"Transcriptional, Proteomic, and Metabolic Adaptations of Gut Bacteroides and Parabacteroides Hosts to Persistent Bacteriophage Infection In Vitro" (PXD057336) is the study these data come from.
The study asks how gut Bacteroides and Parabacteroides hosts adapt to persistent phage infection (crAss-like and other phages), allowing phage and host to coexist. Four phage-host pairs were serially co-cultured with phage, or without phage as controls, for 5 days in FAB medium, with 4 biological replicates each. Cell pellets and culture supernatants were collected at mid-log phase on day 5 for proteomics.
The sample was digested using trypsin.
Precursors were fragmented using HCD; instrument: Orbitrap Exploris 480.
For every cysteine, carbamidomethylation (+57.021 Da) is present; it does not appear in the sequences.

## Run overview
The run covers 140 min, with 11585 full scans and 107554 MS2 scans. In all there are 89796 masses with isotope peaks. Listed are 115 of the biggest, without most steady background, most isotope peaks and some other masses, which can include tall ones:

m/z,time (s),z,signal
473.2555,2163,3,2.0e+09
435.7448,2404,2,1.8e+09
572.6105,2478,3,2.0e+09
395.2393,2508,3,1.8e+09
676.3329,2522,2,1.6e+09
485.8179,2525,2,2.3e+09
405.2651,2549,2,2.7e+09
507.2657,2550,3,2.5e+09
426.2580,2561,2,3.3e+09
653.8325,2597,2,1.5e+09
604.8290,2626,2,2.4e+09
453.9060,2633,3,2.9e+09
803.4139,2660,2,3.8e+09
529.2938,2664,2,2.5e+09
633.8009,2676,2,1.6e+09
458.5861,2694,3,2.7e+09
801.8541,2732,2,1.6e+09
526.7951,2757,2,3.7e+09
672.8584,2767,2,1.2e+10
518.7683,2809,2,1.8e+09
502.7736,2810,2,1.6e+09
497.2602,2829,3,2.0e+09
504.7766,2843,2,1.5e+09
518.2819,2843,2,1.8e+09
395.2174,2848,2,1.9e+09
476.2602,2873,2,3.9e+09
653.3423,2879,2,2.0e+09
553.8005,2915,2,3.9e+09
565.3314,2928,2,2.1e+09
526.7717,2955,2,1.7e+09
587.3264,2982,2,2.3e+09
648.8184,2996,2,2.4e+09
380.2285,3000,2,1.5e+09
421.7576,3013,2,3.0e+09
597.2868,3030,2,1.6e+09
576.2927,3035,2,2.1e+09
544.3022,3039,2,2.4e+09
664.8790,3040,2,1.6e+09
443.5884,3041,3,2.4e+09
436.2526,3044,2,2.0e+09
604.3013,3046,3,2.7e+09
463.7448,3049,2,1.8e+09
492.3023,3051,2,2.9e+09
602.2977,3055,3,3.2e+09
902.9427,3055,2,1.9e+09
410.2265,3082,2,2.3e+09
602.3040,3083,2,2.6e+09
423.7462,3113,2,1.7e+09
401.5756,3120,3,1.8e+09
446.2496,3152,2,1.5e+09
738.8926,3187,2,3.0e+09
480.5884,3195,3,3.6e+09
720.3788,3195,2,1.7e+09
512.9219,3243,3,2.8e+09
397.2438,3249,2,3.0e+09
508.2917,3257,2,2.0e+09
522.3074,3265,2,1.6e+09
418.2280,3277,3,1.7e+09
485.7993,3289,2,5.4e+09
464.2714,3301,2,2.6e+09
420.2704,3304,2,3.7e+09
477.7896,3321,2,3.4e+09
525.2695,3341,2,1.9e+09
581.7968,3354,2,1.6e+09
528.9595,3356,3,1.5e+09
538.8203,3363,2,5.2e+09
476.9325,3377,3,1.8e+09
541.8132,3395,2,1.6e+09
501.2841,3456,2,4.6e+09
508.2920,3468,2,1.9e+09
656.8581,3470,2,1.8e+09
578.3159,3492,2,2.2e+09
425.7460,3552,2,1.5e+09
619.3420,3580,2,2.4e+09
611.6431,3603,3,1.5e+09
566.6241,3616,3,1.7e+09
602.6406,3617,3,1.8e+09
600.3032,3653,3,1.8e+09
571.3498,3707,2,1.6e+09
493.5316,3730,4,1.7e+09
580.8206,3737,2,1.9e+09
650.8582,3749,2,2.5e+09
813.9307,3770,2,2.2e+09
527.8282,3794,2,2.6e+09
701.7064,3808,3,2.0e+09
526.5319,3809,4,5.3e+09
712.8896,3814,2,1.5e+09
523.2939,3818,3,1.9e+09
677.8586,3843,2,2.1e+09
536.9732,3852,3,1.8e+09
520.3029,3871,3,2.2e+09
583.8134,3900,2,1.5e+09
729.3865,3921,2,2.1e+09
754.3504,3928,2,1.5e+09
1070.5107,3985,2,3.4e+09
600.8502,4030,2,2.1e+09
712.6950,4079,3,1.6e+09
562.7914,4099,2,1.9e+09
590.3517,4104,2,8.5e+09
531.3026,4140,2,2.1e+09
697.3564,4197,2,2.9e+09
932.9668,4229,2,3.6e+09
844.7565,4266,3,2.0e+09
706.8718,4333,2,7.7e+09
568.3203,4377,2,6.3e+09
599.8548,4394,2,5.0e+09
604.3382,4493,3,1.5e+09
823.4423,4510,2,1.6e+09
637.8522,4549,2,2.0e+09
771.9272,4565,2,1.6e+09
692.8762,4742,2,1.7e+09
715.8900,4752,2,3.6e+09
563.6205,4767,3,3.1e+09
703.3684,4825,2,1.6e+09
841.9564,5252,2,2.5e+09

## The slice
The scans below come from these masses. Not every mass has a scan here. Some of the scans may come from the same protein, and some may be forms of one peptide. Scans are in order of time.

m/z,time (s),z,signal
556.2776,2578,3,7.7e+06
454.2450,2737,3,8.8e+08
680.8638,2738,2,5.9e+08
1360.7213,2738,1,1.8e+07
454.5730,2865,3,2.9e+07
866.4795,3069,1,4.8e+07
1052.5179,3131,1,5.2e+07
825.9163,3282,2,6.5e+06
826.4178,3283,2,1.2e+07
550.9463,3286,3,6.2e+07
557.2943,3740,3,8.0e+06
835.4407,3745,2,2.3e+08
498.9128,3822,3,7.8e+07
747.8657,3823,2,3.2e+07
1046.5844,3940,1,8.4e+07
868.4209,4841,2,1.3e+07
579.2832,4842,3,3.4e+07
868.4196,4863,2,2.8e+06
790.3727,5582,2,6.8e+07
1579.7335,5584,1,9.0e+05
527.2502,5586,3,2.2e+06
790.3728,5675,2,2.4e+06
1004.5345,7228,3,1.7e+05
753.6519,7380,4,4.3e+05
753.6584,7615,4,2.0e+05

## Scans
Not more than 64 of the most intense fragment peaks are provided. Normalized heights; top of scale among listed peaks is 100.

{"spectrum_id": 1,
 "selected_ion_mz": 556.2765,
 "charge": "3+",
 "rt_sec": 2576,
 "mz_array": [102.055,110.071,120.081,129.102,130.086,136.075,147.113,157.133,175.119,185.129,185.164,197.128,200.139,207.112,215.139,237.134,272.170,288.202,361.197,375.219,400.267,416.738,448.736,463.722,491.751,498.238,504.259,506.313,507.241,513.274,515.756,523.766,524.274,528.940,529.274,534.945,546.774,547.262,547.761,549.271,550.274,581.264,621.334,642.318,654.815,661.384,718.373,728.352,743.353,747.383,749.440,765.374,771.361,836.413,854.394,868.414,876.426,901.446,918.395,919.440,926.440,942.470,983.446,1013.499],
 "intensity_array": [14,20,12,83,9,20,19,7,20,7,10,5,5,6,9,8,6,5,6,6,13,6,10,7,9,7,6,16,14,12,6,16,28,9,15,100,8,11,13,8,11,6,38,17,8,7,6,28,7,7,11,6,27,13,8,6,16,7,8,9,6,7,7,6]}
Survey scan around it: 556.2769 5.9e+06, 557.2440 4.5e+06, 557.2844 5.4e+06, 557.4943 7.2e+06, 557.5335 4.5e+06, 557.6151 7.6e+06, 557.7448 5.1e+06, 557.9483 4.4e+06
Annotated peaks: 175.119 y1 +R; 288.202 y2 +L; 506.313 y4 +AF; 621.334 y5 +D; 749.440 y6 +K; 375.219 y6^2+; 448.736 y7^2+ +M[Oxidation]; 513.274 b4; 642.318 b5 +E; 771.361 b6 +E; 918.395 b7 +M[Oxidation]; 581.264 b9^2+ +KD; 416.738 y7-CH4SO^2+; 504.259 y8-H2O^2+; 854.394 b7-CH4SO; 534.945 precursor-CH4SO^3+; 550.274 precursor-H2O^3+; 102.055 E immonium; 120.081 F immonium
Call: RINEEEM[Oxidation]KDAFLR [99%]

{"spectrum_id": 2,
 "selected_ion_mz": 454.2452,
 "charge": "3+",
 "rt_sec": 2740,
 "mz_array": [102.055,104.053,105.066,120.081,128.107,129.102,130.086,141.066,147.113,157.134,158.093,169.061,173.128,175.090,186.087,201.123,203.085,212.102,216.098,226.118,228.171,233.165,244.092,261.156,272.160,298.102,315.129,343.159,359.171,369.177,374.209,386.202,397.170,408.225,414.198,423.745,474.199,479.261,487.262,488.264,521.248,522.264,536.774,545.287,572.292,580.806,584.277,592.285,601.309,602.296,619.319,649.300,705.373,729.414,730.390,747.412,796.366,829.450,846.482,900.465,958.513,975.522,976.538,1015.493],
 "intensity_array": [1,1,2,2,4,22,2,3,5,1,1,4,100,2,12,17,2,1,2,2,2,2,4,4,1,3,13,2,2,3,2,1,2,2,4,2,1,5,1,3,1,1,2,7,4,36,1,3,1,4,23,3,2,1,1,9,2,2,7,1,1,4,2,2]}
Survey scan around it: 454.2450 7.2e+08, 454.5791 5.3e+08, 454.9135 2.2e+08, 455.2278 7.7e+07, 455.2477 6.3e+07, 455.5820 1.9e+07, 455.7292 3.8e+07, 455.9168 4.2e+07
Annotated peaks: 147.113 y1 +K; 261.156 y2 +N; 408.225 y3 +F; 522.264 y4 +N; 619.319 y5 +P; 747.412 y6 +K; 374.209 y6^2+; 846.482 y7 +V; 423.745 y7^2+; 975.522 y8 +E; 488.264 y8^2+; 545.287 y9^2+ +N; 580.806 y10^2+ +A; 201.123 b2 +SI; 272.160 b3 +A; 386.202 b4 +N; 129.102 y1-H2O; 130.086 y1-NH3; 602.296 y5-NH3; 730.390 y6-NH3; 829.450 y7-NH3; 479.261 y8-H2O^2+; 536.774 y9-NH3^2+; 572.292 y10-NH3^2+; 369.177 b4-NH3; 173.128 a2; 158.093 AN-CO internal; 186.087 AN internal; 212.102 PN internal; 216.098 NE-CO internal; 228.171 VK internal; 244.092 NE internal; 315.129 ANE internal; 343.159 NEV internal; 359.171 PNF internal; 414.198 ANEV internal; 487.262 KPNF internal; 102.055 E immonium; 120.081 F immonium
Call: SIANEVKPNFNK [99%]

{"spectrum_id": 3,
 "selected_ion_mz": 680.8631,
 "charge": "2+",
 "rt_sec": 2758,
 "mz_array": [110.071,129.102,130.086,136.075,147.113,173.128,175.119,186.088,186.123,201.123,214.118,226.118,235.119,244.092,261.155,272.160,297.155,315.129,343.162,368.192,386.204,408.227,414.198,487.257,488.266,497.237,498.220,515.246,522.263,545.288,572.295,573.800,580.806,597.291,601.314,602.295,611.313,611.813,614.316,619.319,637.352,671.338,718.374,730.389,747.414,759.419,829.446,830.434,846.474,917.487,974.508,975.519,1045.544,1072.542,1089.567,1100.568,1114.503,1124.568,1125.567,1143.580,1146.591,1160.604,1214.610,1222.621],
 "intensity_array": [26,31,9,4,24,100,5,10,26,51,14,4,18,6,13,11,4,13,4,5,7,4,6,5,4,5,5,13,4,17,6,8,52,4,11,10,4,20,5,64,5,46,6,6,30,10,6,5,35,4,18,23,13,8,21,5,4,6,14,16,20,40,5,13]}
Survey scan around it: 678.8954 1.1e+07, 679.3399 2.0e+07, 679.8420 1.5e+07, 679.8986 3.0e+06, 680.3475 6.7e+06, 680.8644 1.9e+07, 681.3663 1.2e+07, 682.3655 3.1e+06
The same neutral mass as scan 2, at another charge and at about the same time. Recurring here: scan 2's y4, y5, y6, y7, y8, y8^2+, y9^2+ and y10^2+.
Annotated peaks: 147.113 y1 +K; 261.155 y2 +N; 408.227 y3 +F; 522.263 y4 +N; 619.319 y5 +P; 747.414 y6 +K; 846.474 y7 +V; 975.519 y8 +E; 488.266 y8^2+; 1089.567 y9 +N; 545.288 y9^2+; 1160.604 y10 +A; 580.806 y10^2+; 637.352 y11^2+ +I; 201.123 b2 +SI; 272.160 b3 +A; 386.204 b4 +N; 515.246 b5 +E; 614.316 b6 +V; 1100.568 b10; 1214.610 b11 +N; 129.102 y1-H2O; 130.086 y1-NH3; 602.295 y5-NH3; 730.389 y6-NH3; 1072.542 y9-NH3; 1143.580 y10-NH3; 572.295 y10-NH3^2+; 368.192 b4-H2O; 497.237 b5-H2O; 498.220 b5-NH3; 597.291 b6-NH3; 173.128 a2; 186.088 AN internal; 244.092 NE internal; 315.129 ANE internal; 343.162 NEV internal; 414.198 ANEV internal
Call: SIANEVKPNFNK [99%]

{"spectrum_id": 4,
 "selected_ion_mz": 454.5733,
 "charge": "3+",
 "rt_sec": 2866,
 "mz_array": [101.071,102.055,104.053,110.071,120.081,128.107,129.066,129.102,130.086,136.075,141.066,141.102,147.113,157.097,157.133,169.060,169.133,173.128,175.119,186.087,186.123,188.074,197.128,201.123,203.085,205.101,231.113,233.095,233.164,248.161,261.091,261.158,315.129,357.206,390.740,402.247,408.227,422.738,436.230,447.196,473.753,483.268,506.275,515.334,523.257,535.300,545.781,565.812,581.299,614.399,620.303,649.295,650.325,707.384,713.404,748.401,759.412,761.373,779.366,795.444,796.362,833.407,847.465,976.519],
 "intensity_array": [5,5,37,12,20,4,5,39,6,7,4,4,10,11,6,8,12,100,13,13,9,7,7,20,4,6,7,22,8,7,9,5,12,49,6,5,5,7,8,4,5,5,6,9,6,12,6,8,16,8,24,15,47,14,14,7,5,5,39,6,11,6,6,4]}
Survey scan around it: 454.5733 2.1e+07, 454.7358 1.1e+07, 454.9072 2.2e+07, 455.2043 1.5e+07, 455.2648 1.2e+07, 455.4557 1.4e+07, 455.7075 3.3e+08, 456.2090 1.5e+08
Compared with scan 2, this peptide measures about 0.98 Da heavier. Shared peaks include that scan's b2, y1, y2 and y3. Shifted by that mass: scan 2's y4 to 523.257, y5 to 620.303, y6 to 748.401, y7 to 847.465, y8 to 976.519.
Annotated peaks: 147.113 y1 +K; 261.158 y2 +N; 408.227 y3 +F; 523.257 y4 +N[Deamidated]; 620.303 y5 +P; 748.401 y6 +K; 847.465 y7 +V; 976.519 y8 +E; 545.781 y9^2+ +N; 581.299 y10^2+ +A; 201.123 b2 +SI; 129.102 y1-H2O; 130.086 y1-NH3; 173.128 a2; 315.129 ANE internal; 102.055 E immonium; 120.081 F immonium
Call: SIANEVKPN[Deamidated]FNK [98%]

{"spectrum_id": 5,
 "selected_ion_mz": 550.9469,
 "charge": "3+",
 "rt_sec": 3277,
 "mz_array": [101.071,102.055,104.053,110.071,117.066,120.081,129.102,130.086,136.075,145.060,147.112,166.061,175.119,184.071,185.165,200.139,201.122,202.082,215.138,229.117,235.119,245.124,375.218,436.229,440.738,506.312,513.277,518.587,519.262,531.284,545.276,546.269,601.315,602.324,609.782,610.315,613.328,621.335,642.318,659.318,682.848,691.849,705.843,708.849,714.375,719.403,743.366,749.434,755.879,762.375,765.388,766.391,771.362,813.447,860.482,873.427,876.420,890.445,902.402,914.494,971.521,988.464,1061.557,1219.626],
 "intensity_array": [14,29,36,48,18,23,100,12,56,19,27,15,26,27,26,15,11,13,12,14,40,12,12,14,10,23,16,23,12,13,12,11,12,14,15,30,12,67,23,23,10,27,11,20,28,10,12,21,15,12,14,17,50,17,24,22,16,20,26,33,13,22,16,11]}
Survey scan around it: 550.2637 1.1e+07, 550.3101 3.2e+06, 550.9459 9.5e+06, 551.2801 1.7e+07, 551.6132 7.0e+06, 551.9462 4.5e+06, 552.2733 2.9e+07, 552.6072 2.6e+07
Relative to scan 1, the neutral mass is about 15.99 Da lighter. Shared peaks include scan 1's b4, b5, b6, y1, y4, y5, y6 and y6^2+. Shifted by that mass, divided by the ion's charge: scan 1's b7 to 902.402, y7^2+ to 440.738.
Annotated peaks: 175.119 y1 +R; 506.312 y4 +AFL; 621.335 y5 +D; 749.434 y6 +K; 375.218 y6^2+; 440.738 y7^2+ +M; 513.277 b4; 642.318 b5 +E; 771.362 b6 +E; 902.402 b7 +M; 743.366 a6; 545.276 precursor-NH3^3+; 102.055 E immonium; 104.053 M immonium; 120.081 F immonium
Call: RINEEEMKDAFLR [99%]

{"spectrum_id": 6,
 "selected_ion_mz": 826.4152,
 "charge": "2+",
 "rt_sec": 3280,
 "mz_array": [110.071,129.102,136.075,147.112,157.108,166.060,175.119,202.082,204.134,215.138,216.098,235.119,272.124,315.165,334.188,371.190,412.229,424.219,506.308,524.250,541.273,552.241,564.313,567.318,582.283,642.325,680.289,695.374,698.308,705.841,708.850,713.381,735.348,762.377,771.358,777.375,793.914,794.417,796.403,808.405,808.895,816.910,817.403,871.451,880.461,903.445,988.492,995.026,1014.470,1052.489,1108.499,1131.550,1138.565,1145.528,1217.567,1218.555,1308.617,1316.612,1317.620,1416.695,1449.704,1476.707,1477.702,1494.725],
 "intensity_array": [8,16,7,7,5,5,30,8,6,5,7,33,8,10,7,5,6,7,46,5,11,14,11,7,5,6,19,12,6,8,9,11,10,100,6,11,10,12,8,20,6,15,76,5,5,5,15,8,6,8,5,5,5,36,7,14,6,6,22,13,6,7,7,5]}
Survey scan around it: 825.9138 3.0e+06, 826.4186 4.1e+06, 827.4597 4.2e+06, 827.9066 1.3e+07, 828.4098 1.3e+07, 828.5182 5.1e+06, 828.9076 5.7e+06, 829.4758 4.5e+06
Annotated peaks: 175.119 y1 +R; 506.308 y4 +AFL; 880.461 y7 +MKD; 1138.565 y9 +EE; 1494.725 y12 +INE; 642.325 b5; 771.358 b6 +E; 1145.528 b9 +MKD; 1476.707 b12 +AFL; 157.108 y1-H2O; 1477.702 y12-NH3; 816.910 precursor-H2O^2+; 817.403 precursor-NH3^2+; 315.165 KDA internal
Call: RINEEEMKDAFLR selected as M+1 [99%]

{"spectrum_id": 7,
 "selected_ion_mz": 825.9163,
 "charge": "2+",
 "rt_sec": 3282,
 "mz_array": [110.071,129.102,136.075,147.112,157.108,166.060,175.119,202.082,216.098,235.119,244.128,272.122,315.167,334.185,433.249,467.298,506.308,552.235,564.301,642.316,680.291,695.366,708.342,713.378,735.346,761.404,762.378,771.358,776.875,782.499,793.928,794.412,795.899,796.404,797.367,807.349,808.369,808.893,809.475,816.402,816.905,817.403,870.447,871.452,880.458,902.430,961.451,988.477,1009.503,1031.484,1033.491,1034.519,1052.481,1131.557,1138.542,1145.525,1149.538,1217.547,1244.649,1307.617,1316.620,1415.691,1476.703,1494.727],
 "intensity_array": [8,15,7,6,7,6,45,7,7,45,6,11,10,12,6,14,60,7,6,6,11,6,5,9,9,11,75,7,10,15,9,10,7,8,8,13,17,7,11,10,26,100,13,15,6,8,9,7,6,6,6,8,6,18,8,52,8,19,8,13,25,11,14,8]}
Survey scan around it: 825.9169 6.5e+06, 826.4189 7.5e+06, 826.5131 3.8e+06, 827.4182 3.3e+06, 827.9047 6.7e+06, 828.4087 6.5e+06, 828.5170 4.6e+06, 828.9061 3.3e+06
Same neutral mass as scan 5, at another charge and at about the same time. Recurring here: that scan's b5, b6, y1 and y4.
Annotated peaks: 175.119 y1 +R; 506.308 y4 +AFL; 880.458 y7 +MKD; 1009.503 y8 +E; 1138.542 y9 +E; 1494.727 y12 +INE; 642.316 b5; 771.358 b6 +E; 1145.525 b9 +MKD; 1476.703 b12 +AFL; 157.108 y1-H2O; 816.905 precursor-H2O^2+; 817.403 precursor-NH3^2+; 315.167 KDA internal
Call: RINEEEMKDAFLR [99%]

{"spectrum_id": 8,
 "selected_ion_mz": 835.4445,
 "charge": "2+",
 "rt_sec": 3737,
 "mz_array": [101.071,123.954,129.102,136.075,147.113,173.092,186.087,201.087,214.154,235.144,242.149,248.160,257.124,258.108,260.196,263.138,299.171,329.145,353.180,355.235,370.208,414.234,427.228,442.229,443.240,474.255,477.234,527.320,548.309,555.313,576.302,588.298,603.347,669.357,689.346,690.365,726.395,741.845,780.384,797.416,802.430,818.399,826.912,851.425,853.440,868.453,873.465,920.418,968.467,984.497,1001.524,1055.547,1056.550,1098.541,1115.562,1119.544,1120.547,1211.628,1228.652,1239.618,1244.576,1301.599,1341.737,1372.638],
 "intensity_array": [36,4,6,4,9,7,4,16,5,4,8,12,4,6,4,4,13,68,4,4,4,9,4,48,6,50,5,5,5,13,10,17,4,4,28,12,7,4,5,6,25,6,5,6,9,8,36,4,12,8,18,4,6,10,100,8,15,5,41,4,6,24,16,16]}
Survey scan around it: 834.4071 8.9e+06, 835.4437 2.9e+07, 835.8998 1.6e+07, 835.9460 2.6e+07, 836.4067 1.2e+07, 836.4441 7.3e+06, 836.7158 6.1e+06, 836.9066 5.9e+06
Annotated peaks: 147.113 y1 +K; 248.160 y2 +T; 474.255 y4 +PE; 588.298 y5 +N; 689.346 y6 +T; 802.430 y7 +L; 873.465 y8 +A; 1001.524 y9 +Q; 1115.562 y10 +N; 1228.652 y11 +I; 1341.737 y12 +L; 201.087 b2 +AE; 329.145 b3 +Q; 442.229 b4 +L; 555.313 b5 +I; 669.357 b6 +N; 797.416 b7 +Q; 868.453 b8 +A; 129.102 y1-H2O; 984.497 y9-NH3; 1098.541 y10-NH3; 1211.628 y11-NH3; 726.395 y13-H2O^2+; 780.384 b7-NH3; 851.425 b8-NH3; 173.092 a2; 414.234 a4; 527.320 a5; 214.154 QL-CO internal; 242.149 QL internal; 258.108 EQ internal; 355.235 QLI internal; 101.071 Q immonium
Call: AEQLINQALTNPETK [99%]
Likely also present: IGQAGEFDYSGSQALK, 2+, precursor 835.90. Ions: 260.196 y2; 299.171 b3; 370.208 b4; 427.228 b5; 603.347 y6; 853.440 y8; 968.467 y9; 1244.576 y11; 1301.599 y12; 1372.638 y13

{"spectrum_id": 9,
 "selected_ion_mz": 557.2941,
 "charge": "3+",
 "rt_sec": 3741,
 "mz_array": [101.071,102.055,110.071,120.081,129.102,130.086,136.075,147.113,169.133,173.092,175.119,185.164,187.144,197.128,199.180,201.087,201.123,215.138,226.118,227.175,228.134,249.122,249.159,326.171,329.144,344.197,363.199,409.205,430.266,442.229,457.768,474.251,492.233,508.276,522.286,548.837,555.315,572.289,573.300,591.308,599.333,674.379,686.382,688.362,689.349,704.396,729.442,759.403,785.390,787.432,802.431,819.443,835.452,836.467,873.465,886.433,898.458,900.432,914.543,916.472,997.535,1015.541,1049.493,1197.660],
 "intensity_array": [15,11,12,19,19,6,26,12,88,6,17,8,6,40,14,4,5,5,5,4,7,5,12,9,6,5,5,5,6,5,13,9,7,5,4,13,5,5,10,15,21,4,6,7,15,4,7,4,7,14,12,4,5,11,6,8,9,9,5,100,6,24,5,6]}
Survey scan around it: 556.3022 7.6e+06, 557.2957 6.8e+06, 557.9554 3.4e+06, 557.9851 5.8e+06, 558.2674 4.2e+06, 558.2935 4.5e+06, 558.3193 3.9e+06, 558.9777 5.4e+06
The same neutral mass as scan 8, at another charge and at about the same time. Recurring here: that scan's b3, b4, b5, y1, y4, y6, y7 and y8.
Annotated peaks: 147.113 y1 +K; 474.251 y4 +PET; 689.349 y6 +TN; 802.431 y7 +L; 873.465 y8 +A; 201.087 b2 +AE; 329.144 b3 +Q; 442.229 b4 +L; 555.315 b5 +I; 129.102 y1-H2O; 130.086 y1-NH3; 785.390 y7-NH3; 173.092 a2; 101.071 Q immonium; 102.055 E immonium
Call: AEQLINQALTNPETK [90%]

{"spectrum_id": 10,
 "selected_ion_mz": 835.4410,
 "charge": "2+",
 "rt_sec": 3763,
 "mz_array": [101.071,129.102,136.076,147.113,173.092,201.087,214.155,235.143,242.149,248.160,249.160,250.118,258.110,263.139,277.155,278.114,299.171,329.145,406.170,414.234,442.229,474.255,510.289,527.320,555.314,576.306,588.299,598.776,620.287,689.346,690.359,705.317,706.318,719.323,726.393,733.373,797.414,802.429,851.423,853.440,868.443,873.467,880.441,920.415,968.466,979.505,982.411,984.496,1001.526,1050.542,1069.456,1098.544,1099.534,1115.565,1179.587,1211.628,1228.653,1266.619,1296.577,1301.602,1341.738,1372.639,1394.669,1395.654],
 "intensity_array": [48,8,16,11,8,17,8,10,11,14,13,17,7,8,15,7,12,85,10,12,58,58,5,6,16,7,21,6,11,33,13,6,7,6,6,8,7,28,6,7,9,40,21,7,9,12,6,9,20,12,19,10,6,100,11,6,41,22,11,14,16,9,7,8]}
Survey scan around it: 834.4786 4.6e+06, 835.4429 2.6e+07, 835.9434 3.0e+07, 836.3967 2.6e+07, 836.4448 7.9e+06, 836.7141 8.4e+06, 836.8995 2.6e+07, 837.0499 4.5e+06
The same neutral mass as scan 9, in a different charge state and at about the same time. Shared peaks include scan 9's b3, b4, b5, y1, y4, y6, y7 and y8.
Annotated peaks: 147.113 y1 +K; 248.160 y2 +T; 474.255 y4 +PE; 588.299 y5 +N; 689.346 y6 +T; 802.429 y7 +L; 873.467 y8 +A; 1001.526 y9 +Q; 1115.565 y10 +N; 1228.653 y11 +I; 1341.738 y12 +L; 201.087 b2 +AE; 329.145 b3 +Q; 442.229 b4 +L; 555.314 b5 +I; 797.414 b7 +NQ; 129.102 y1-H2O; 984.496 y9-NH3; 1098.544 y10-NH3; 1211.628 y11-NH3; 726.393 y13-H2O^2+; 851.423 b8-NH3; 173.092 a2; 414.234 a4; 527.320 a5; 214.155 QL-CO internal; 242.149 QL internal; 258.110 EQ internal; 101.071 Q immonium
Call: AEQLINQALTNPETK [99%]
Likely also present: IGQAGEFDYSGSQALK, 2+, precursor 835.90. Ions: 299.171 b3; 853.440 y8; 968.466 y9; 1301.602 y12; 1372.639 y13

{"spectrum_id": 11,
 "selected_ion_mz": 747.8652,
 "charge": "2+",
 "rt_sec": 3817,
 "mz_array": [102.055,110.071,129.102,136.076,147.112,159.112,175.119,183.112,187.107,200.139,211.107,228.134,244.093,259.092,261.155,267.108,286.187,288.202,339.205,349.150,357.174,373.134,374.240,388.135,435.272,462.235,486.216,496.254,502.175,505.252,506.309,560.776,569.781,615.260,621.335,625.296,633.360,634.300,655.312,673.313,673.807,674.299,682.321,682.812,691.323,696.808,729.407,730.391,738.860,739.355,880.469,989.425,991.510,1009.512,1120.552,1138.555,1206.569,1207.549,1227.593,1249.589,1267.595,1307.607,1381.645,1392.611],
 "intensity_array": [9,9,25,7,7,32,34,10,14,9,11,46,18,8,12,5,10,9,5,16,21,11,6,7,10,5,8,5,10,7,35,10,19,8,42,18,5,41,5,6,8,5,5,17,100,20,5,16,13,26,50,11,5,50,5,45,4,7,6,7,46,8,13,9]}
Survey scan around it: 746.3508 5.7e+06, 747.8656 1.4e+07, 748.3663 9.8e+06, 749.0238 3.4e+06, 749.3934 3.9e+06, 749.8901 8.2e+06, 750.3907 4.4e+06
Against scan 7, this peptide measures about 156.10 Da lighter. Recurring here: that scan's y1, y4, y7, y8 and y9. Moved by the same mass: scan 7's b5 to 486.216 (b4 here), b6 to 615.260 (b5 here), b9 to 989.425 (b8 here).
Annotated peaks: 175.119 y1 +R; 288.202 y2 +L; 435.272 y3 +F; 506.309 y4 +A; 621.335 y5 +D; 880.469 y7 +MK; 1009.512 y8 +E; 1138.555 y9 +E; 569.781 y9^2+; 1267.595 y10 +E; 634.300 y10^2+; 1381.645 y11 +N; 691.323 y11^2+; 228.134 b2 +IN; 357.174 b3 +E; 486.216 b4 +E; 615.260 b5 +E; 989.425 b8 +MKD; 991.510 y8-H2O; 496.254 y8-H2O^2+; 1120.552 y9-H2O; 560.776 y9-H2O^2+; 1249.589 y10-H2O; 625.296 y10-H2O^2+; 682.321 y11-H2O^2+; 682.812 y11-NH3^2+; 211.107 b2-NH3; 200.139 a2; 738.860 precursor-H2O^2+; 739.355 precursor-NH3^2+; 244.093 NE internal; 259.092 EE internal; 373.134 NEE internal; 388.135 EEE internal; 462.235 KDAF internal; 502.175 NEEE internal; 102.055 E immonium
Call: INEEEMKDAFLR [99%]

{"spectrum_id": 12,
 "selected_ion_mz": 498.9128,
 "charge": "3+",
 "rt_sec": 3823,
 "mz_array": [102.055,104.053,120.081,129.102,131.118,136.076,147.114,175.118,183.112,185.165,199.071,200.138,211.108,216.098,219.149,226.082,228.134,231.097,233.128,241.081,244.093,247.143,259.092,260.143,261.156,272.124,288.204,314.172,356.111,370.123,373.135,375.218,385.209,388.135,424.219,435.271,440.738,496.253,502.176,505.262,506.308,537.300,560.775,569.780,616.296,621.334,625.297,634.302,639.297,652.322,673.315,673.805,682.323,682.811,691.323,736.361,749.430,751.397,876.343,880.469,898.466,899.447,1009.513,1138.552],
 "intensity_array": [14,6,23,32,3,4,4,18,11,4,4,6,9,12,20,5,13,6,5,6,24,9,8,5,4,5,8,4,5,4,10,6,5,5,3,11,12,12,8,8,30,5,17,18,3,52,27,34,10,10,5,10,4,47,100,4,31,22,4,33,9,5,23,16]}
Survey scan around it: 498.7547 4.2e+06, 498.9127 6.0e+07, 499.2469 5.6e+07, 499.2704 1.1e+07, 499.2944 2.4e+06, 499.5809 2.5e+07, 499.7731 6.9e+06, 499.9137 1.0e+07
Same neutral mass as scan 11, at another charge and at about the same time. The peaks in common include scan 11's y4, y5, y7, y8, y9, y9^2+, y10^2+ and y11^2+.
Annotated peaks: 175.118 y1 +R; 288.204 y2 +L; 435.271 y3 +F; 506.308 y4 +A; 621.334 y5 +D; 749.430 y6 +K; 375.218 y6^2+; 880.469 y7 +M; 440.738 y7^2+; 1009.513 y8 +E; 505.262 y8^2+; 1138.552 y9 +E; 569.780 y9^2+; 634.302 y10^2+ +E; 691.323 y11^2+ +N; 228.134 b2 +IN; 496.253 y8-H2O^2+; 560.775 y9-H2O^2+; 625.297 y10-H2O^2+; 682.323 y11-H2O^2+; 682.811 y11-NH3^2+; 211.108 b2-NH3; 200.138 a2; 216.098 NE-CO internal; 226.082 NE-H2O internal; 231.097 EE-CO internal; 241.081 EE-H2O internal; 244.093 NE internal; 259.092 EE internal; 260.143 MK internal; 370.123 EEE-H2O internal; 373.135 NEE internal; 388.135 EEE internal; 502.176 NEEE internal; 102.055 E immonium; 104.053 M immonium; 120.081 F immonium
Call: INEEEMKDAFLR [99%]
Likely also present: VFVDLYNK, 2+, precursor 499.27. Ions: 147.114 y1; 247.143 b2; 261.156 y2; 424.219 y3; 537.300 y4; 751.397 y6; 898.466 y7

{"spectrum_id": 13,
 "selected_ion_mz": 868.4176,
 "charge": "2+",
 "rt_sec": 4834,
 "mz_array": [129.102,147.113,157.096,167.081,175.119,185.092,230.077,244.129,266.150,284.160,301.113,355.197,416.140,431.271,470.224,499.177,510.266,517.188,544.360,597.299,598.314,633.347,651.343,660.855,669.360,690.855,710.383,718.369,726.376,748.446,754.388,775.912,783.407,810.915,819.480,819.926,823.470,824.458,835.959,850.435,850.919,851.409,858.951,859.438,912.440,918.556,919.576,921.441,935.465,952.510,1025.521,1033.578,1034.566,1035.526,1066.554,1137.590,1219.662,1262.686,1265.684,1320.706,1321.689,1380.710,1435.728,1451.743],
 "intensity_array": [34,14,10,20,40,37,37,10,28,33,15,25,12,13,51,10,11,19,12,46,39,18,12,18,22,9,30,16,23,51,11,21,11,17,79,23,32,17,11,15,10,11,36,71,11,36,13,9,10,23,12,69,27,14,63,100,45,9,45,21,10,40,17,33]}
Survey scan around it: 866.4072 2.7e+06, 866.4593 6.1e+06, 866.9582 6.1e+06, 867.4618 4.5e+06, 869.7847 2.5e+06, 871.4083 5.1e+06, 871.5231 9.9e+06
Annotated peaks: 175.119 y1 +R; 431.271 y3 +QK; 544.360 y4 +I; 748.446 y6 +GF; 819.480 y7 +A; 918.556 y8 +V; 1033.578 y9 +D; 1219.662 y10 +W; 1320.706 y11 +T; 660.855 y11^2+; 1435.728 y12 +D; 718.369 y12^2+; 810.915 y14^2+ +NA; 230.077 b2 +DN; 301.113 b3 +A; 416.140 b4 +D; 517.188 b5 +T; 499.177 b5-H2O
Call: DNADTWDVAGFIQKR [90%]

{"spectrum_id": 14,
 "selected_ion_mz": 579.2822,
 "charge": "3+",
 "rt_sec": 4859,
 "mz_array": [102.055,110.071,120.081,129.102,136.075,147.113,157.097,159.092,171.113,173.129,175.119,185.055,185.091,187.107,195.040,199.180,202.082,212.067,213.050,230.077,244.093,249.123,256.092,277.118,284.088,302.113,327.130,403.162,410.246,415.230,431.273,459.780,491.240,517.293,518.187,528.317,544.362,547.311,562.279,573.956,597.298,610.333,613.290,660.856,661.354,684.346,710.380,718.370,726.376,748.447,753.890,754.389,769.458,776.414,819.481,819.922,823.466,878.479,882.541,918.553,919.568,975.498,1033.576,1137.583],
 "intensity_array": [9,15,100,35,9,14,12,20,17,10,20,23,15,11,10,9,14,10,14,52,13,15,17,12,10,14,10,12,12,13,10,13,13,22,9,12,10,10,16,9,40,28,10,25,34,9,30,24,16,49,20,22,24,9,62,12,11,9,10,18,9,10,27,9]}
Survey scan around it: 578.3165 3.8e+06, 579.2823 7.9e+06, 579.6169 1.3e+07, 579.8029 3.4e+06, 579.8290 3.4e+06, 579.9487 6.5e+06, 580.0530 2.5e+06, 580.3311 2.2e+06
The same neutral mass as scan 13, in a different charge state and at about the same time. Shared peaks include scan 13's y3, y4, y6, y7, y8, y9, y11^2+ and y12^2+.
Annotated peaks: 175.119 y1 +R; 431.273 y3 +QK; 544.362 y4 +I; 748.447 y6 +GF; 819.481 y7 +A; 410.246 y7^2+; 918.553 y8 +V; 459.780 y8^2+; 1033.576 y9 +D; 517.293 y9^2+; 610.333 y10^2+ +W; 660.856 y11^2+ +T; 718.370 y12^2+ +D; 753.890 y13^2+ +A; 230.077 b2 +DN; 212.067 b2-H2O; 213.050 b2-NH3; 284.088 b3-NH3; 202.082 a2; 171.113 VA internal; 302.113 WD internal; 403.162 DTW internal; 518.187 DTWD internal; 120.081 F immonium; 159.092 W immonium; 661.354 y11^2+ 13C; 754.389 y13^2+ 13C
Call: DNADTWDVAGFIQKR [99%]
Likely also present: EFIGAIIGPGGK, 2+, precursor 579.83. Ions: 147.113 y1; 277.118 b2; 415.230 y5; 528.317 y6; 769.458 y9; 882.541 y10

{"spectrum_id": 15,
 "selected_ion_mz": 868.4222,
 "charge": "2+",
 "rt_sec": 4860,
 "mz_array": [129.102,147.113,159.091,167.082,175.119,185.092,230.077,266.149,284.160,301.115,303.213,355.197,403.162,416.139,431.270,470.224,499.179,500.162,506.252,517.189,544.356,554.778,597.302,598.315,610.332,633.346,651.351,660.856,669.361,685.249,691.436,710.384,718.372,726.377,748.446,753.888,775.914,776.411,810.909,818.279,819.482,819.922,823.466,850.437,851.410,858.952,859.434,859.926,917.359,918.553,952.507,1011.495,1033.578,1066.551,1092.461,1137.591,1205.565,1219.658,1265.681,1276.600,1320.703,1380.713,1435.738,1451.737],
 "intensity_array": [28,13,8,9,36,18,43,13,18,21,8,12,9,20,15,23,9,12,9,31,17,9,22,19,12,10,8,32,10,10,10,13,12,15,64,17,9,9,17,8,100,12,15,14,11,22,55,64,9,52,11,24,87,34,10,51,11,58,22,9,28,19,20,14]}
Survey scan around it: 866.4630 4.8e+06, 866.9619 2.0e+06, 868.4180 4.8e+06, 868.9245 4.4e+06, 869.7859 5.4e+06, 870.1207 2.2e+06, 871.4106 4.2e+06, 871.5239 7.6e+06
The same neutral mass as scan 14, in a different charge state and at about the same time. The peaks in common include scan 14's y6, y7, y8, y9, y10^2+, y11^2+, y12^2+ and y13^2+.
Annotated peaks: 175.119 y1 +R; 303.213 y2 +K; 431.270 y3 +Q; 544.356 y4 +I; 748.446 y6 +GF; 819.482 y7 +A; 918.553 y8 +V; 1033.578 y9 +D; 1219.658 y10 +W; 610.332 y10^2+; 1320.703 y11 +T; 660.856 y11^2+; 1435.738 y12 +D; 718.372 y12^2+; 753.888 y13^2+ +A; 810.909 y14^2+ +N; 230.077 b2 +DN; 301.115 b3 +A; 416.139 b4 +D; 517.189 b5 +T; 917.359 b8 +WDV; 499.179 b5-H2O; 500.162 b5-NH3; 403.162 DTW internal; 159.091 W immonium
Call: DNADTWDVAGFIQKR [99%]

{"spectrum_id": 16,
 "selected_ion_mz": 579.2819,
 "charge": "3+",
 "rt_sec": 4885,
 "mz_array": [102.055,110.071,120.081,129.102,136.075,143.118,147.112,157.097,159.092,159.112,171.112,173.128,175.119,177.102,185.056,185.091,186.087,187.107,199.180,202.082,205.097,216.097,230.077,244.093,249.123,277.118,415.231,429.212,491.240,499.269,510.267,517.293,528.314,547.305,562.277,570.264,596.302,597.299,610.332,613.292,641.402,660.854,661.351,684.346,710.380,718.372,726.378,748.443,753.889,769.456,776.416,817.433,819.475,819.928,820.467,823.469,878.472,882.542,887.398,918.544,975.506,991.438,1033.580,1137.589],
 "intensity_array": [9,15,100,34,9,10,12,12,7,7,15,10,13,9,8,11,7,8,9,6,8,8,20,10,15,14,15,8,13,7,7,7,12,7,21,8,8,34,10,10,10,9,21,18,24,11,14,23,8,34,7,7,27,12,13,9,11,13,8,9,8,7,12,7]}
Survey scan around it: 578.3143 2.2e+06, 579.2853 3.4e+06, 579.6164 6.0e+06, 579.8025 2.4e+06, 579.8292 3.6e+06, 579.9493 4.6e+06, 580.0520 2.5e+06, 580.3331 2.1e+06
Same precursor as scan 14 and at about the same time. Shared peaks include that scan's y7, y8, y9, y9^2+, y10^2+, y11^2+, y12^2+ and y13^2+.
Annotated peaks: 175.119 y1 +R; 748.443 y6; 819.475 y7 +A; 918.544 y8 +V; 1033.580 y9 +D; 517.293 y9^2+; 610.332 y10^2+ +W; 660.854 y11^2+ +T; 718.372 y12^2+ +D; 753.889 y13^2+ +A; 230.077 b2 +DN; 202.082 a2; 120.081 F immonium; 159.092 W immonium
Call: DNADTWDVAGFIQKR [99%]
Likely also present: EFIGAIIGPGGK, 2+, precursor 579.83. Ions: 147.112 y1; 277.118 b2; 415.231 y5; 528.314 y6; 769.456 y9; 882.542 y10

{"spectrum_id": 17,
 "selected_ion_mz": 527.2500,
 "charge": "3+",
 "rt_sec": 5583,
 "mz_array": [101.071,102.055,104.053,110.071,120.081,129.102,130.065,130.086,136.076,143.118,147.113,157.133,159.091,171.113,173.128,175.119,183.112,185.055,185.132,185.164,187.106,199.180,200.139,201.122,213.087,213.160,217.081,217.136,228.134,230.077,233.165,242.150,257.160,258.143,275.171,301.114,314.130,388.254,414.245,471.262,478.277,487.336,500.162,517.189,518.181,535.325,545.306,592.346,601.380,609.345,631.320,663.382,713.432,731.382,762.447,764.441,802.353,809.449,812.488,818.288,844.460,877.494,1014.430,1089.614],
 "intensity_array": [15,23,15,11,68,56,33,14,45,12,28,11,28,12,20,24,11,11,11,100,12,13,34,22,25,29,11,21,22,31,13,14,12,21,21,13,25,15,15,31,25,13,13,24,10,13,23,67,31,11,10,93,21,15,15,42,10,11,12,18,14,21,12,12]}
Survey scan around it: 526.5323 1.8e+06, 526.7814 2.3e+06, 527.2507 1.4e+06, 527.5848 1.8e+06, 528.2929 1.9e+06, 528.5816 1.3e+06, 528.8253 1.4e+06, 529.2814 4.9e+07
Compared with scan 13, this peptide measures about 156.09 Da lighter. Shared peaks include that scan's b2, b3 and b5. Shifted by that mass: scan 13's y3 to 275.171 (y2 here), y6 to 592.346 (y5 here), y7 to 663.382 (y6 here), y8 to 762.447 (y7 here).
Annotated peaks: 147.113 y1 +K; 275.171 y2 +Q; 388.254 y3 +I; 535.325 y4 +F; 592.346 y5 +G; 663.382 y6 +A; 762.447 y7 +V; 230.077 b2 +DN; 301.114 b3 +A; 517.189 b5 +DT; 818.288 b7 +WD; 129.102 y1-H2O; 130.086 y1-NH3; 257.160 y2-H2O; 258.143 y2-NH3; 631.320 y11-H2O^2+; 500.162 b5-NH3; 228.134 VAG internal; 101.071 Q immonium; 120.081 F immonium; 159.091 W immonium
Call: DNADTWDVAGFIQK [99%]

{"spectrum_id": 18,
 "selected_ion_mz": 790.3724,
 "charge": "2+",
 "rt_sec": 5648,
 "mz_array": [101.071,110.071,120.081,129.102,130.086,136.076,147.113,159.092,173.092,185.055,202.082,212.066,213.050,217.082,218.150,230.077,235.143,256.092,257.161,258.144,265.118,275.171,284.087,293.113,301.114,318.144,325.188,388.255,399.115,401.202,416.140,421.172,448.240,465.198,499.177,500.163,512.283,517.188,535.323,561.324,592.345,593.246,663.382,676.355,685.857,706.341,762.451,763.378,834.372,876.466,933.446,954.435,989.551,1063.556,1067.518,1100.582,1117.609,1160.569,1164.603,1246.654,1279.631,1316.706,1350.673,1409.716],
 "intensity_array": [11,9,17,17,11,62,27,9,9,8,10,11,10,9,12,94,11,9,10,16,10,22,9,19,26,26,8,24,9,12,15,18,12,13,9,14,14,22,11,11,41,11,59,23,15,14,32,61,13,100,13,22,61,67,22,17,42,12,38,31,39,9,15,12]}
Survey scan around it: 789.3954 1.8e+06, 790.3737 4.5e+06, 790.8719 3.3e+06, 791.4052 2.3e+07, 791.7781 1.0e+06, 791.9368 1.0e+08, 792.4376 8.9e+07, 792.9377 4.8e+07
The same neutral mass as scan 17, in a different charge state. Shared peaks include scan 17's b5, y1, y2, y3, y4, y5, y6 and y7.
Annotated peaks: 147.113 y1 +K; 275.171 y2 +Q; 388.255 y3 +I; 535.323 y4 +F; 592.345 y5 +G; 663.382 y6 +A; 762.451 y7 +V; 1063.556 y9 +WD; 1164.603 y10 +T; 1279.631 y11 +D; 1350.673 y12 +A; 230.077 b2 +DN; 301.114 b3 +A; 416.140 b4 +D; 517.188 b5 +T; 129.102 y1-H2O; 130.086 y1-NH3; 257.161 y2-H2O; 258.144 y2-NH3; 212.066 b2-H2O; 213.050 b2-NH3; 284.087 b3-NH3; 399.115 b4-NH3; 499.177 b5-H2O; 500.163 b5-NH3; 202.082 a2; 217.082 DT internal; 101.071 Q immonium; 120.081 F immonium; 159.092 W immonium
Call: DNADTWDVAGFIQK [99%]

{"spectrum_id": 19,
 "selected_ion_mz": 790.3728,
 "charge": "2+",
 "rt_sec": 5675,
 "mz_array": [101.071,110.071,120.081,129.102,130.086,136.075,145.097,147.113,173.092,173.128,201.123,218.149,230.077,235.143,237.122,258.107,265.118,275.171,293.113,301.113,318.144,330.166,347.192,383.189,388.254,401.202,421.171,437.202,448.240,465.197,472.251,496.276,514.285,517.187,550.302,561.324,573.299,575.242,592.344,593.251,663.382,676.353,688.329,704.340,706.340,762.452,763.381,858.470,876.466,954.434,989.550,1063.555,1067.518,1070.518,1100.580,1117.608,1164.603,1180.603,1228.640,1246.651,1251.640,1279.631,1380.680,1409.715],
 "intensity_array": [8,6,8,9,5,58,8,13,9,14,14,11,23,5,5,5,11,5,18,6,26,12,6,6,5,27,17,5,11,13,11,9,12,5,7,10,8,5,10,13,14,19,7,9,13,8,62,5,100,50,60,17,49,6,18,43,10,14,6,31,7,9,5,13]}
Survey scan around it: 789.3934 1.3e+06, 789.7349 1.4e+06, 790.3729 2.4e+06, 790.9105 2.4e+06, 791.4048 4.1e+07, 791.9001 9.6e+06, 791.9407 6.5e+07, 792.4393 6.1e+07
The same precursor as scan 18 and at about the same time. Recurring here: scan 18's y2, y3, y5, y6, y7, y9, y10 and y11.
Annotated peaks: 147.113 y1 +K; 275.171 y2 +Q; 388.254 y3 +I; 592.344 y5 +GF; 663.382 y6 +A; 762.452 y7 +V; 1063.555 y9 +WD; 1164.603 y10 +T; 1279.631 y11 +D; 230.077 b2 +DN; 301.113 b3 +A; 517.187 b5 +DT; 129.102 y1-H2O; 130.086 y1-NH3; 101.071 Q immonium; 120.081 F immonium
Call: DNADTWDVAGFIQK [90%]
Likely also present: SIEAIIYSMTPAER, 2+, precursor 790.90. Ions: 201.123 b2; 330.166 b3; 401.202 b4; 472.251 y4; 514.285 b5; 573.299 y5; 704.340 y6; 954.434 y8; 1067.518 y9; 1180.603 y10; 1251.640 y11; 1380.680 y12

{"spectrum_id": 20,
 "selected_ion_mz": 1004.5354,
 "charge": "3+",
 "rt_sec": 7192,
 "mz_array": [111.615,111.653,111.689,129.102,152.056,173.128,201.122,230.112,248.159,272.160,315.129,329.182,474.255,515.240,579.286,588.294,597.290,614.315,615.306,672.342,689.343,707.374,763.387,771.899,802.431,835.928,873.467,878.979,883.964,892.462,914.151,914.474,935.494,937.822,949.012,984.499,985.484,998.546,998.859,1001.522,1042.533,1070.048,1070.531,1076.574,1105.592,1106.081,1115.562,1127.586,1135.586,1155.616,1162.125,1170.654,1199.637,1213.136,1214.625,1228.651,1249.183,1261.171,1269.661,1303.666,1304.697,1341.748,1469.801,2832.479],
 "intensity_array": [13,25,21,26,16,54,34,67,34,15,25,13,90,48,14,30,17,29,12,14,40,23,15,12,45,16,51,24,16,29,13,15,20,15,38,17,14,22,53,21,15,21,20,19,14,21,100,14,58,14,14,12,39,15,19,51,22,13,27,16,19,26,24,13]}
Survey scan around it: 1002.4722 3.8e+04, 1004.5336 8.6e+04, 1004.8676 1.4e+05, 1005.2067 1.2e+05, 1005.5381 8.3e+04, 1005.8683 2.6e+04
Compared with scan 8, the neutral mass is about 1341.71 Da heavier. Shared peaks include scan 8's y5, y6, y7, y8, y9, y10, y11 and y12.
Annotated peaks: 248.159 y2 +TK; 474.255 y4 +PE; 588.294 y5 +N; 689.343 y6 +T; 802.431 y7 +L; 873.467 y8 +A; 1001.522 y9 +Q; 1115.562 y10 +N; 1228.651 y11 +I; 1341.748 y12 +L; 1469.801 y13 +Q; 1135.586 y20^2+; 1199.637 y21^2+ +K; 1249.183 y22^2+ +V; 914.151 y24^3+ +NE; 937.822 y25^3+ +A; 201.122 b2 +SI; 272.160 b3 +A; 515.240 b5 +NE; 614.315 b6 +V; 1214.625 b11; 707.374 b13^2+ +KA; 771.899 b14^2+ +E; 835.928 b15^2+ +Q; 892.462 b16^2+ +L; 949.012 b17^2+ +I; 1070.048 b19^2+ +NQ; 1105.592 b20^2+ +A; 1162.125 b21^2+ +L; 1269.661 b23^2+ +TN; 129.102 y1-H2O; 984.499 y9-NH3; 1304.697 y23-H2O^2+; 597.290 b6-NH3; 935.494 b9-H2O; 763.387 b14-NH3^2+; 883.964 b16-NH3^2+; 1261.171 b23-NH3^2+; 173.128 a2; 998.546 precursor-H2O^3+; 998.859 precursor-NH3^3+; 315.129 ANE internal; 329.182 KAE internal; 672.342 PNFNKA internal
Call: SIANEVKPNFNKAEQLINQALTNPETK [99%]

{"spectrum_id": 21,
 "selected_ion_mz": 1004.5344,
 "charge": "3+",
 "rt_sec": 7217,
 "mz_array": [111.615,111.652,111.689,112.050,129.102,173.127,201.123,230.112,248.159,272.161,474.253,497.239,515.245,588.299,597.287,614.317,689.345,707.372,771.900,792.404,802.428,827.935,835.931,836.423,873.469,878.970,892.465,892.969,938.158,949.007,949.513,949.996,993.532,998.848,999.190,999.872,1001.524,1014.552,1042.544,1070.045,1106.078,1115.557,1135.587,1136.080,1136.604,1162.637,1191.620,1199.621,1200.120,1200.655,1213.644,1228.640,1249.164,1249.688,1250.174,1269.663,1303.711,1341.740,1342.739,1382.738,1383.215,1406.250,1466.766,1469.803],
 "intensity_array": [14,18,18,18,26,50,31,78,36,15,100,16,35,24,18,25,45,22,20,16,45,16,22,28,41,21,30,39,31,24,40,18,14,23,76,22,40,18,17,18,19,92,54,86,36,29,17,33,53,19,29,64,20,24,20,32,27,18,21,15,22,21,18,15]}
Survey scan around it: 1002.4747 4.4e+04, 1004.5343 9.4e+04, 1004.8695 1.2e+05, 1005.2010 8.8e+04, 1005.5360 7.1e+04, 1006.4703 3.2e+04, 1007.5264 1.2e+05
The same precursor as scan 20 and at about the same time. The peaks in common include that scan's y9, y10, y11, y12, y13, y20^2+, y21^2+ and y22^2+.
Annotated peaks: 248.159 y2 +TK; 474.253 y4 +PE; 588.299 y5 +N; 689.345 y6 +T; 802.428 y7 +L; 873.469 y8 +A; 1001.524 y9 +Q; 1115.557 y10 +N; 1228.640 y11 +I; 1341.740 y12 +L; 1469.803 y13 +Q; 1135.587 y20^2+; 1199.621 y21^2+ +K; 1249.164 y22^2+ +V; 1406.250 y25^2+ +ANE; 201.123 b2 +SI; 272.161 b3 +A; 515.245 b5 +NE; 614.317 b6 +V; 707.372 b13^2+; 771.900 b14^2+ +E; 835.931 b15^2+ +Q; 892.465 b16^2+ +L; 949.007 b17^2+ +I; 1070.045 b19^2+ +NQ; 1269.663 b23^2+; 1382.738 b25^2+ +PE; 129.102 y1-H2O; 497.239 b5-H2O; 597.287 b6-NH3; 173.127 a2; 998.848 precursor-NH3^3+; 892.969 b16^2+ 13C; 949.513 b17^2+ 13C; 999.190 precursor-NH3^3+ 13C; 1136.080 y20^2+ 13C; 1200.120 y21^2+ 13C; 1342.739 y12 13C
Call: SIANEVKPNFNKAEQLINQALTNPETK [99%]

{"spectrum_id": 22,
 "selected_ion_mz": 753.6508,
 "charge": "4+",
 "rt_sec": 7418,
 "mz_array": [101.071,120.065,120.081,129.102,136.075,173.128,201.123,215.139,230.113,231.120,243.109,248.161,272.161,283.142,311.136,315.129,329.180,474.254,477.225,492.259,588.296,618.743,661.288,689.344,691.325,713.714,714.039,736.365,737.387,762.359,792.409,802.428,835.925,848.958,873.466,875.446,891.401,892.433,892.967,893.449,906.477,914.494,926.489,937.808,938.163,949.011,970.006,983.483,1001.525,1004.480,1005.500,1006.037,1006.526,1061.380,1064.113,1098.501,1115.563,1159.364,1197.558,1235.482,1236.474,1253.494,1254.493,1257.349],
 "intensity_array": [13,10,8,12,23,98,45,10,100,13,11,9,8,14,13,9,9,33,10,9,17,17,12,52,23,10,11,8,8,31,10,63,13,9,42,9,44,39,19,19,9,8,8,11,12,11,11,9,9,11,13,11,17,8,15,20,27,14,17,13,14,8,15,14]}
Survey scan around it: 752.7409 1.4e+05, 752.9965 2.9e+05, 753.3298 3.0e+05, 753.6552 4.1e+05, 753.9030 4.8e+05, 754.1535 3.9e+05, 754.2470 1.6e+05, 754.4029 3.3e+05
Same neutral mass as scan 21, in a different charge state, but 3 min later. The peaks in common include that scan's y2, y4, y5, y6, y7, y8, y9 and y10.
Annotated peaks: 248.161 y2 +TK; 474.254 y4 +PE; 588.296 y5 +N; 689.344 y6 +T; 802.428 y7 +L; 873.466 y8 +A; 1001.525 y9 +Q; 1115.563 y10 +N; 201.123 b2 +SI; 272.161 b3 +A; 835.925 b15^2+; 949.011 b17^2+ +LI; 1006.037 b18^2+ +N; 713.714 b19^3+ +Q; 737.387 b20^3+ +A; 129.102 y1-H2O; 492.259 y9-H2O^2+; 173.128 a2; 315.129 ANE internal; 329.180 KAE internal; 101.071 Q immonium; 120.081 F immonium
Call: SIANEVKPNFNKAEQLINQALTNPETK [90%]
Likely also present: YDTMHGQFDGTIEADVENSK, 3+, precursor 753.00. Ions: 477.225 y4; 691.325 y6; 762.359 y7; 891.401 y8; 1004.480 y9

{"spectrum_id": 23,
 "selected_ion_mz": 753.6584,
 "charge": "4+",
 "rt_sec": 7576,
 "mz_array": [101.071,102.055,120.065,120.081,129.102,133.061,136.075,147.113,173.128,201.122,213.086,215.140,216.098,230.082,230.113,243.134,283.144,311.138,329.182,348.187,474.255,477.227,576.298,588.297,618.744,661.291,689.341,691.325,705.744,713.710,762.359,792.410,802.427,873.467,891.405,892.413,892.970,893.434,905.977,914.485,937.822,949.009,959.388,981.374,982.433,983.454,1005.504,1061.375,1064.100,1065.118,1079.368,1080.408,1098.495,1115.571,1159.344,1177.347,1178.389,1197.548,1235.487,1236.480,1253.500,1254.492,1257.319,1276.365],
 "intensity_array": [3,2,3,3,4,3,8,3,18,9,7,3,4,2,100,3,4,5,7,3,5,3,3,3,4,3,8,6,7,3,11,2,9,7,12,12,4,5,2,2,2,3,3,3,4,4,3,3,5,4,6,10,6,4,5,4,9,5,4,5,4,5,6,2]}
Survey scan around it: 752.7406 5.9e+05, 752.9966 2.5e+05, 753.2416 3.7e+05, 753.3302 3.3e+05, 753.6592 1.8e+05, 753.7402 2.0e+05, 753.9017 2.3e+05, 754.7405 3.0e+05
The same neutral mass as scan 20, at another charge, but 6 min later. Recurring here: that scan's b17^2+, y4, y5, y6, y7, y8, y10 and y25^3+.
Annotated peaks: 147.113 y1 +K; 474.255 y4 +PET; 588.297 y5 +N; 689.341 y6 +T; 802.427 y7 +L; 873.467 y8 +A; 1115.571 y10 +NQ; 937.822 y25^3+; 201.122 b2 +SI; 949.009 b17^2+; 713.710 b19^3+ +NQ; 129.102 y1-H2O; 173.128 a2; 101.071 Q immonium; 102.055 E immonium; 120.081 F immonium
Call: SIANEVKPNFNKAEQLINQALTNPETK [90%]
Likely also present: YDTMHGQFDGTIEADVENSK, 3+, precursor 752.99. Ions: 348.187 y3; 477.227 y4; 576.298 y5; 691.325 y6; 762.359 y7; 891.405 y8

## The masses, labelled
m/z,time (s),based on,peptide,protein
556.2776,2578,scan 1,RINEEEM[Oxidation]KDAFLR,Uncharacterized protein (A0A412Y3U2)
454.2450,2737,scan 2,SIANEVKPNFNK,Uncharacterized protein (A0A412Y3U2)
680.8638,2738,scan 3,SIANEVKPNFNK,Uncharacterized protein (A0A412Y3U2)
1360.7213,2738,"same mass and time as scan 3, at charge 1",SIANEVKPNFNK,Uncharacterized protein (A0A412Y3U2)
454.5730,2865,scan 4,SIANEVKPN[Deamidated]FNK,Uncharacterized protein (A0A412Y3U2)
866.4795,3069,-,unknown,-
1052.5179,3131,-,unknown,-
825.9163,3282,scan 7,RINEEEMKDAFLR,Uncharacterized protein (A0A412Y3U2)
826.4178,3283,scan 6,RINEEEMKDAFLR selected as M+1,Uncharacterized protein (A0A412Y3U2)
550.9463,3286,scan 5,RINEEEMKDAFLR,Uncharacterized protein (A0A412Y3U2)
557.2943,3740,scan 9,AEQLINQALTNPETK,Uncharacterized protein (A0A412Y3U2)
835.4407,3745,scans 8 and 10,AEQLINQALTNPETK,Uncharacterized protein (A0A412Y3U2)
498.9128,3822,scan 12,INEEEMKDAFLR,Uncharacterized protein (A0A412Y3U2)
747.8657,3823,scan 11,INEEEMKDAFLR,Uncharacterized protein (A0A412Y3U2)
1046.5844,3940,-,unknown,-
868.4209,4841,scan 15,DNADTWDVAGFIQKR,Uncharacterized protein (A0A412Y3U2)
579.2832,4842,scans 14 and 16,DNADTWDVAGFIQKR,Uncharacterized protein (A0A412Y3U2)
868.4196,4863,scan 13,DNADTWDVAGFIQKR,Uncharacterized protein (A0A412Y3U2)
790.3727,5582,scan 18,DNADTWDVAGFIQK,Uncharacterized protein (A0A412Y3U2)
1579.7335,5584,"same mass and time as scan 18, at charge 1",DNADTWDVAGFIQK,Uncharacterized protein (A0A412Y3U2)
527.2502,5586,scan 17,DNADTWDVAGFIQK,Uncharacterized protein (A0A412Y3U2)
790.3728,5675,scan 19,DNADTWDVAGFIQK,Uncharacterized protein (A0A412Y3U2)
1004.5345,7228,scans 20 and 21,SIANEVKPNFNKAEQLINQALTNPETK,Uncharacterized protein (A0A412Y3U2)
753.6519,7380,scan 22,SIANEVKPNFNKAEQLINQALTNPETK,Uncharacterized protein (A0A412Y3U2)
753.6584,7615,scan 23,SIANEVKPNFNKAEQLINQALTNPETK,Uncharacterized protein (A0A412Y3U2)

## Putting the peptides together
- Scans 1, 2, 3, 4, 5, 6, 7, 8, 9, 10, 11, 12, 13, 14, 15, 16, 17, 18, 19, 20, 21, 22 and 23: 7 peptides of Uncharacterized protein (DWW10_15405, A0A412Y3U2, Bacteroides intestinalis). These scans cover residues 45-98 of its 434 residues.